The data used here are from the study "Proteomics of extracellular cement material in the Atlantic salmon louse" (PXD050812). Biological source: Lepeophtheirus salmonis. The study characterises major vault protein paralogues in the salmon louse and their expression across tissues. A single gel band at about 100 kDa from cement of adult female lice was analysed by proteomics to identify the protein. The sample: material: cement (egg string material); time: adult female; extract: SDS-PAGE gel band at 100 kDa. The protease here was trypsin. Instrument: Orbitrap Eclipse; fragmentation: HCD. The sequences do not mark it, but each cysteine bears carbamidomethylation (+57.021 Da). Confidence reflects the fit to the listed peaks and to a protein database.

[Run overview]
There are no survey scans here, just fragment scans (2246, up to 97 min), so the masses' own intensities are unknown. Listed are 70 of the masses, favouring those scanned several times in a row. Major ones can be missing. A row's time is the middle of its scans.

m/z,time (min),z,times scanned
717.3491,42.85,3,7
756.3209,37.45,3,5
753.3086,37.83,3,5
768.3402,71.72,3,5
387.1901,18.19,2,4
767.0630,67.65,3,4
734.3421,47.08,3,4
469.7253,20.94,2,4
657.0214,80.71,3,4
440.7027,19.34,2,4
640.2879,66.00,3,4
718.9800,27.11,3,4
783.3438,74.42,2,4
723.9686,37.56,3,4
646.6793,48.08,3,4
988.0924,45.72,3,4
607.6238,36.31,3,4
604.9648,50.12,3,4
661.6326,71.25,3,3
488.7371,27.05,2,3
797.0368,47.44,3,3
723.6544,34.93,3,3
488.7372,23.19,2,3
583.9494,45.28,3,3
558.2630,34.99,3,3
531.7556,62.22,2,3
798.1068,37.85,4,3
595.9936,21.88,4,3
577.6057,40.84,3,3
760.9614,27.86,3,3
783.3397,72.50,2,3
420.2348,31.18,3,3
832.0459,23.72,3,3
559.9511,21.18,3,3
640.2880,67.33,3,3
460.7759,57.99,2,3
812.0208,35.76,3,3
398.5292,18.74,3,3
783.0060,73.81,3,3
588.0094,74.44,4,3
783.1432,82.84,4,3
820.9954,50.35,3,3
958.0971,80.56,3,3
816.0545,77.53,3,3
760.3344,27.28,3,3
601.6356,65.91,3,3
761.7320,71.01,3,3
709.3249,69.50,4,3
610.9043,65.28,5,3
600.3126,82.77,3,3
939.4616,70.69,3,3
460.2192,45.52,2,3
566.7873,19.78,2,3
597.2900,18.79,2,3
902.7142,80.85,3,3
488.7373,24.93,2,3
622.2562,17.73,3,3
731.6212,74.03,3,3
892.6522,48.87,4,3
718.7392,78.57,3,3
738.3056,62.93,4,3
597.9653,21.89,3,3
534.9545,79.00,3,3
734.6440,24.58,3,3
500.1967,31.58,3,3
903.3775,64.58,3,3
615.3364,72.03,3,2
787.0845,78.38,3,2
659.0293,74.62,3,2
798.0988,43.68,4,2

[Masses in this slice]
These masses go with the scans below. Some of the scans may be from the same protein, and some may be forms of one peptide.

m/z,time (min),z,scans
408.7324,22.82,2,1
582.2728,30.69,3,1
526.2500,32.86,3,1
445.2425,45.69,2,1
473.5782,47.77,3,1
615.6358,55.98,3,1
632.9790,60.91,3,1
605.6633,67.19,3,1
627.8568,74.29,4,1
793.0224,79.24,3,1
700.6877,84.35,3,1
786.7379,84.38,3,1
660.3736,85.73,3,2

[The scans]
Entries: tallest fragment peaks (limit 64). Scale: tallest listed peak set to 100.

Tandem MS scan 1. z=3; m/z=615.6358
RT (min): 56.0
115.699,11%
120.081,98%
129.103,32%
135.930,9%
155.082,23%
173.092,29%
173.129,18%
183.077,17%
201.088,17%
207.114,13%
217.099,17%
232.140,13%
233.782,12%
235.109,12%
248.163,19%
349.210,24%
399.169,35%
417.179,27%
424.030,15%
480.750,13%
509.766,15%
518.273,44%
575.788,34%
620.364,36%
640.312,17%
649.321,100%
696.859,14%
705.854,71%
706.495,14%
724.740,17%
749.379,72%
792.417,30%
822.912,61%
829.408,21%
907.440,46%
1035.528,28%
Shortlist: unassigned

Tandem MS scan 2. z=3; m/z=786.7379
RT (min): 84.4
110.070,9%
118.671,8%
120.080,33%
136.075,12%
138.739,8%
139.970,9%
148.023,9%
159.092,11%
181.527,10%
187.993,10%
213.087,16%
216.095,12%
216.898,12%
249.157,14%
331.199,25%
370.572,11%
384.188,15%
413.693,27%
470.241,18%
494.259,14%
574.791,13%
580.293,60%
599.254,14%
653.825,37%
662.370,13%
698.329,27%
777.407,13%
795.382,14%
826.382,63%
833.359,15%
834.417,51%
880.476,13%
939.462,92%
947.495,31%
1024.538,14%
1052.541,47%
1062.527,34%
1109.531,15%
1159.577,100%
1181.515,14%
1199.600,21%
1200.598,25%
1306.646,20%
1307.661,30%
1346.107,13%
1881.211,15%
Shortlist: {"ADFHQVQIIFPDLGDSSELVK": 0.99}
Marked peaks:
1159.577,y11
939.462,b8
826.382,b7
580.293,y11^2+
834.417,y8
1052.541,b9
653.825,y12^2+
1062.527,y10
120.080,immonium F
947.495,y9
413.693,b7^2+
698.329,b6
1200.598,b10 M+1
1199.600,b10
1306.646,y12
470.241,b8^2+
213.087,internal-PD
599.254,b5
880.476,y16^2+
662.370,y6
110.070,immonium H

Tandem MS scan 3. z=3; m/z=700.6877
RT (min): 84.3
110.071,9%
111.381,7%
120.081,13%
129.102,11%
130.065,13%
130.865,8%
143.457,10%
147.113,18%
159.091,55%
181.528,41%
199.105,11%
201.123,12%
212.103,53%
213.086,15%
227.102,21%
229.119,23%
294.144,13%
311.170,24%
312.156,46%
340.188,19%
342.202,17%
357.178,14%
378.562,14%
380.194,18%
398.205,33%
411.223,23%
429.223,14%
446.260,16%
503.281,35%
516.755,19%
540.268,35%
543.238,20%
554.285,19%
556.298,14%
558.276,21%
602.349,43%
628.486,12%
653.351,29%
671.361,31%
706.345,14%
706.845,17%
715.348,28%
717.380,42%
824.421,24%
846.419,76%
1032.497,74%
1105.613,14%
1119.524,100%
Shortlist: {"ETVVEIPNVSWEDVGGLEK": 0.99}
Marked peaks:
1119.524,y10
846.419,y8
1032.497,y9
159.091,immonium W
212.103,internal-PN
312.156,b3-H2O
602.349,y6
717.380,y7
503.281,y5
540.268,b5-H2O
398.205,internal-PNVS
671.361,b6
653.351,b6-H2O
715.348,y13^2+
311.170,internal-PNV
229.119,internal-VE
411.223,b4-H2O
558.276,b5
516.755,y9^2+
340.188,internal-EIP
147.113,y1
706.845,y13-H2O^2+ M+1
342.202,internal-VEI
446.260,y4
213.086,b2-H2O
706.345,y13-H2O^2+
357.178,internal-GGLE
201.123,internal-TV
129.102,y1-H2O

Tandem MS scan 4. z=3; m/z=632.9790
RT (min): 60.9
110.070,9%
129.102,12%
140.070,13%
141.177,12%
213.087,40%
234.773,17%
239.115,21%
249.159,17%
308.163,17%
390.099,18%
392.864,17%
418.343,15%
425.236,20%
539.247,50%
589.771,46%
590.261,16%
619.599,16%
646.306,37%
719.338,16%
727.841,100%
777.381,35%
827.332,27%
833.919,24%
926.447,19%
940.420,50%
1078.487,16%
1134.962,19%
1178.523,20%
Shortlist: {"ETLVYLTHLDYGDTEK": 0.99}
Marked peaks:
727.841,y12^2+
539.247,y9^2+
940.420,y8
589.771,y10^2+
213.087,b2-H2O
646.306,y11^2+
777.381,y13^2+
827.332,y7
833.919,y14^2+
239.115,internal-TH
1178.523,y10
425.236,b4-H2O
719.338,y12-NH3^2+
129.102,y1-H2O
110.070,immonium H

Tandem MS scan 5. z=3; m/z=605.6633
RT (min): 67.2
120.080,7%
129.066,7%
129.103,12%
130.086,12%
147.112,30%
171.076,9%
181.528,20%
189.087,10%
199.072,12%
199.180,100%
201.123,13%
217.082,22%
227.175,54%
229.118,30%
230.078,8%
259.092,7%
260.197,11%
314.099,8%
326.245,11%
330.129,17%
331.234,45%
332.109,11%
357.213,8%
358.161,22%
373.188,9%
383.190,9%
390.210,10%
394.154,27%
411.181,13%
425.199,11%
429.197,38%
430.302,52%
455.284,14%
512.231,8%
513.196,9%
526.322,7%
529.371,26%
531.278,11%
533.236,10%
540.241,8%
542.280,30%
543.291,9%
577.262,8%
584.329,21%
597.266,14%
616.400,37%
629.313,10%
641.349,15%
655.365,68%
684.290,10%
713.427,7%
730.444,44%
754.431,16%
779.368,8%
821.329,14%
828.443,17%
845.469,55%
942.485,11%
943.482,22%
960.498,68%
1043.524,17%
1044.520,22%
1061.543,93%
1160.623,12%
Shortlist: {"LIVEEAVTDDNSVVALK": 0.99}
Marked peaks:
199.180,a2
1061.543,y10
655.365,b6
960.498,y9
845.469,y8
227.175,b2
430.302,y4
331.234,y3
730.444,y7
429.197,internal-VEEA
616.400,y6
147.112,y1
229.118,internal-VE
529.371,y5
217.082,internal-TD
943.482,y9-NH3
358.161,internal-VEE
1044.520,y10-NH3
584.329,b5
330.129,internal-EEA
828.443,y8-NH3
1043.524,y10-H2O
754.431,b7
455.284,b4
201.123,internal-VT
1160.623,y11
130.086,y1-NH3
199.072,internal-TD-H2O
129.103,y1-H2O
326.245,b3
260.197,y2
531.278,y10^2+
942.485,y9-H2O
332.109,internal-TDD
189.087,internal-TD-CO
357.213,y7-NH3^2+
230.078,internal-DN
314.099,internal-TDD-H2O
713.427,y7-NH3
259.092,internal-EE

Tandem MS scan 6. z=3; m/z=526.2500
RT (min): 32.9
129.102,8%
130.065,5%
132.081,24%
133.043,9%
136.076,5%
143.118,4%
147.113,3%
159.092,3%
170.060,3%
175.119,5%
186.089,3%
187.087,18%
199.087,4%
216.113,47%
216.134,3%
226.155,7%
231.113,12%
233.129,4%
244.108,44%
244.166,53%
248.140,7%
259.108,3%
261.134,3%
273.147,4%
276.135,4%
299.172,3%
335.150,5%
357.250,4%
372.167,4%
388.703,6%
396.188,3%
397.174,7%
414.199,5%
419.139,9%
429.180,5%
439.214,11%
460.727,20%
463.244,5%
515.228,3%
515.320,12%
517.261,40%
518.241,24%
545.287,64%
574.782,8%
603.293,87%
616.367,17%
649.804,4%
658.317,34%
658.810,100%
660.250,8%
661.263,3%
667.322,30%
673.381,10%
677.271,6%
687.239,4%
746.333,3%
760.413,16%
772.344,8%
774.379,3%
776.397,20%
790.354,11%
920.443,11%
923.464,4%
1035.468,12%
Shortlist: no confident match
A peptide near this m/z would explain some peaks: QFCTGTIPK (2+), giving y1 147.113, y2 244.166, b2 276.135, y3 357.250, y5 515.320, y6 616.367, y7 776.397, y8 923.464

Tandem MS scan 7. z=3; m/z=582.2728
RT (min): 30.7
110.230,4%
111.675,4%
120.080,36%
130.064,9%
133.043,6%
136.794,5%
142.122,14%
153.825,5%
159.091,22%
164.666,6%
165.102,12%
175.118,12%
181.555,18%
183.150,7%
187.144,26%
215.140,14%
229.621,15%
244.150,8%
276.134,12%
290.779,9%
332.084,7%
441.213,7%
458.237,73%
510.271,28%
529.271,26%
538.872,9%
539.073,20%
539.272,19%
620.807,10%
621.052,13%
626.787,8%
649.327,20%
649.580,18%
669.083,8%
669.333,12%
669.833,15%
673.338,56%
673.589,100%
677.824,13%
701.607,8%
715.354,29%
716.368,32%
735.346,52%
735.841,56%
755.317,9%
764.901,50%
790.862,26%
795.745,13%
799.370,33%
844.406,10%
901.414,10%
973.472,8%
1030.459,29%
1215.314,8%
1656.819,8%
Shortlist: {"FQDRPQEEWAPGER": 0.99}
Marked peaks:
458.237,y4
735.841,y12^2+ M+1
735.346,y12^2+
120.080,immonium F
799.370,y13^2+
715.354,y6
1030.459,b8
529.271,y5
790.862,y13-NH3^2+
159.091,immonium W
229.621,y4^2+
677.824,y11^2+
276.134,b2
175.118,y1
901.414,b7
844.406,y7
441.213,y4-NH3

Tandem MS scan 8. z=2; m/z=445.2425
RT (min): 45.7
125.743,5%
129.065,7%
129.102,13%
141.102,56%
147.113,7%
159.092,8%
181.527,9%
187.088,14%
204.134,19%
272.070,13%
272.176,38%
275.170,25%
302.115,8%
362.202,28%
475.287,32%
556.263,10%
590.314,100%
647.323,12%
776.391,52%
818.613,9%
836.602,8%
Shortlist: {"LWDLSAGK": 0.90, "IWDLASGK": 0.05}
Different peptides fit this precursor.
Marked peaks (best match):
590.314,y6
776.391,y7
272.176,a2
475.287,y5
362.202,y4
275.170,y3
204.134,y2
129.102,y1-H2O
302.115,internal-WD
159.092,immonium W
147.113,y1
129.065,internal-AG

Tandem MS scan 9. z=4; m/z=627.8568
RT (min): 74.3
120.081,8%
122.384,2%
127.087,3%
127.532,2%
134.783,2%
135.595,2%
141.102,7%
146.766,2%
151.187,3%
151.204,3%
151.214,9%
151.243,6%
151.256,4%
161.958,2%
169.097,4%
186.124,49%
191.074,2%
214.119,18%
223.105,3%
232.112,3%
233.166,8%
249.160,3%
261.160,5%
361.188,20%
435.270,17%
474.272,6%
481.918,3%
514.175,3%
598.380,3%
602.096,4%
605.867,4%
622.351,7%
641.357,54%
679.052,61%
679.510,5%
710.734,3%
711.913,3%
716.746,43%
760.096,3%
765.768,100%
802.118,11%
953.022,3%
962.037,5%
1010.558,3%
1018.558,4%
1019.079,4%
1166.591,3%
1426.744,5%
Shortlist: {"NVFIIGATNRPDIIDSAILRPGR": 0.90}
Marked peaks:
765.768,y21^3+
679.052,y19^3+
641.357,y18^3+
186.124,a2
716.746,y20^3+
361.188,b3
214.119,b2
435.270,y8^2+
233.166,internal-FI-CO
120.081,immonium F
622.351,y17^3+
474.272,b4
261.160,internal-FI
605.867,y11^2+
953.022,y18-NH3^2+
598.380,y5
711.913,y13^2+

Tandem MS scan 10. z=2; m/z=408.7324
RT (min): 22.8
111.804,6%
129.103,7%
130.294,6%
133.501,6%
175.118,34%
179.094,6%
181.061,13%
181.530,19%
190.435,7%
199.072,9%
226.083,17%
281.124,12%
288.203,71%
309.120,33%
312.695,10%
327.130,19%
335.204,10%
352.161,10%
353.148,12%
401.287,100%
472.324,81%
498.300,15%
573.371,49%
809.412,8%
Shortlist: {"ENTALLR": 0.99}
Marked peaks:
401.287,y3
472.324,y4
288.203,y2
573.371,y5
175.118,y1
327.130,b3-H2O
226.083,b2-H2O
335.204,y6-H2O^2+

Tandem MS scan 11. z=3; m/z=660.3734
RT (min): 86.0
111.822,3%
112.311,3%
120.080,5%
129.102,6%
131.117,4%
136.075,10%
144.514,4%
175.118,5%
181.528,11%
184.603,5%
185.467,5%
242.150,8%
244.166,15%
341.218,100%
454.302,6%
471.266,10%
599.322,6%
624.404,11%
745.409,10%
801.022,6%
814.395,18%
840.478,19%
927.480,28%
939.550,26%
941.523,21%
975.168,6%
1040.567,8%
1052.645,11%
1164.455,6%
Shortlist: {"LQSEIENIIVSEVAIPPK": 0.99}
Marked peaks:
341.218,y3
927.480,b8
939.550,y9
840.478,y8
814.395,b7
244.166,y2
624.404,y6
1052.645,y10
1040.567,b9
242.150,b2
454.302,y4
129.102,y1-H2O

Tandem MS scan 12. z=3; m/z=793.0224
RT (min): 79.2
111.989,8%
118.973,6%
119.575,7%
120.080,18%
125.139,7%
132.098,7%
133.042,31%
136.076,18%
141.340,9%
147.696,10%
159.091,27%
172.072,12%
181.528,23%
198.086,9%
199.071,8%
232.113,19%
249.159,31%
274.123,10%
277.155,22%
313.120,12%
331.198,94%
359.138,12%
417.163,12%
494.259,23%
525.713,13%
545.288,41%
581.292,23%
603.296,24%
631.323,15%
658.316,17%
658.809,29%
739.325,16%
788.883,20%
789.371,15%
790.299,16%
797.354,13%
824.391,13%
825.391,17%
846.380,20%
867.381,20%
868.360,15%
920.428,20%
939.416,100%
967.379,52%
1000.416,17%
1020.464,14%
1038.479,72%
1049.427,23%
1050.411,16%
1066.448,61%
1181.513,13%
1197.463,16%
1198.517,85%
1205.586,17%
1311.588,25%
Shortlist: {"IYHDIAMDMETFAAAHGPCAR": 0.25}
Marked peaks:
1066.448,b19^2+
133.042,immonium C(cam)
249.159,a2
277.155,b2
136.076,immonium Y
120.080,immonium F
868.360,y16^2+

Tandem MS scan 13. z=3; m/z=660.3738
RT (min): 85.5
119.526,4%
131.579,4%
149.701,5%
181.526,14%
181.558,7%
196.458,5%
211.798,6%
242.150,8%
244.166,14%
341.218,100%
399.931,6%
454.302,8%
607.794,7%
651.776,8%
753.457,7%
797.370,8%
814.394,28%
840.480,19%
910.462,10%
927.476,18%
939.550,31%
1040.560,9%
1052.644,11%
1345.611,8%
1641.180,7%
The same precursor as scan 11. Shared peaks include that scan's b8, b9, y2, y3, y4, y8, y9 and y10.
Shortlist: {"LQSEIENIIVSEVAIPPK": 0.99}
Marked peaks:
341.218,y3
939.550,y9
814.394,b7
840.480,y8
927.476,b8
244.166,y2
1052.644,y10
1040.560,b9
797.370,b7-NH3
454.302,y4
242.150,b2
753.457,y7

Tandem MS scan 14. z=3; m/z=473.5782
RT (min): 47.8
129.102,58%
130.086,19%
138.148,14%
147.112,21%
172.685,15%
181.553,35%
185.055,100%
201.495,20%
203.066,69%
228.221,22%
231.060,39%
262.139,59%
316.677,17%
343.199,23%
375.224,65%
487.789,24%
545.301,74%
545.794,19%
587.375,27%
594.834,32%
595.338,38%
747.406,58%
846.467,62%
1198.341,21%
Shortlist: {"DDVDKVCLVLDK": 0.99}
Marked peaks:
545.301,y9^2+
203.066,a2
375.224,y3
846.467,y7
262.139,y2
747.406,y6
129.102,y1-H2O
231.060,b2
595.338,y10^2+ M+1
594.834,y10^2+
587.375,y5
487.789,y8^2+
343.199,internal-VDK
147.112,y1
130.086,y1-NH3

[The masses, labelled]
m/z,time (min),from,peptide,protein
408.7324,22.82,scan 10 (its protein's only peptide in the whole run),ENTALLR,Large ribosomal subunit protein eL33 (A0A7R8H754) (rests on one peptide)
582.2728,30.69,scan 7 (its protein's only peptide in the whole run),FQDRPQEEWAPGER,hypothetical protein (A0A7R8CSU5) (rests on one peptide)
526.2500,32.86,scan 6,unassigned,-
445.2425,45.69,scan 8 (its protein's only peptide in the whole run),LWDLSAGK,GBLP (rests on one peptide)
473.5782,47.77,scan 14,DDVDKVCLVLDK,HDLBP
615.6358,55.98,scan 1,unassigned,-
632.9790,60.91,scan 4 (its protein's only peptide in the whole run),ETLVYLTHLDYGDTEK,Exportin-1 (A0A0K2V5W1) (rests on one peptide)
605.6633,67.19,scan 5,LIVEEAVTDDNSVVALK,Ter94
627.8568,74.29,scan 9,NVFIIGATNRPDIIDSAILRPGR,Ter94
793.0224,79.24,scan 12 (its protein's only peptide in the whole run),IYHDIAMDMETFAAAHGPCAR (only a guess),"hypothetical protein (A0A7R8HDK1), if the peptide is right (rests on one peptide)"
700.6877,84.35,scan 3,ETVVEIPNVSWEDVGGLEK,Ter94
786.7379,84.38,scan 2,ADFHQVQIIFPDLGDSSELVK,HDLBP
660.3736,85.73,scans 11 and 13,LQSEIENIIVSEVAIPPK,HDLBP

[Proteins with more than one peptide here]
- Scans 2, 11, 13 and 14: 3 peptides of High density lipoprotein binding protein [Anas platyrhynchos] (HDLBP, A0A0K2U1Z3). These scans cover residues 129-149, 155-166 and 240-257 of its 834 residues.
- Scans 3, 5 and 9: 3 peptides of vesicle-fusing ATPase (Ter94, A0A0K2TQE3). These scans cover residues 24-40, 464-482 and 614-636 of its 813 residues.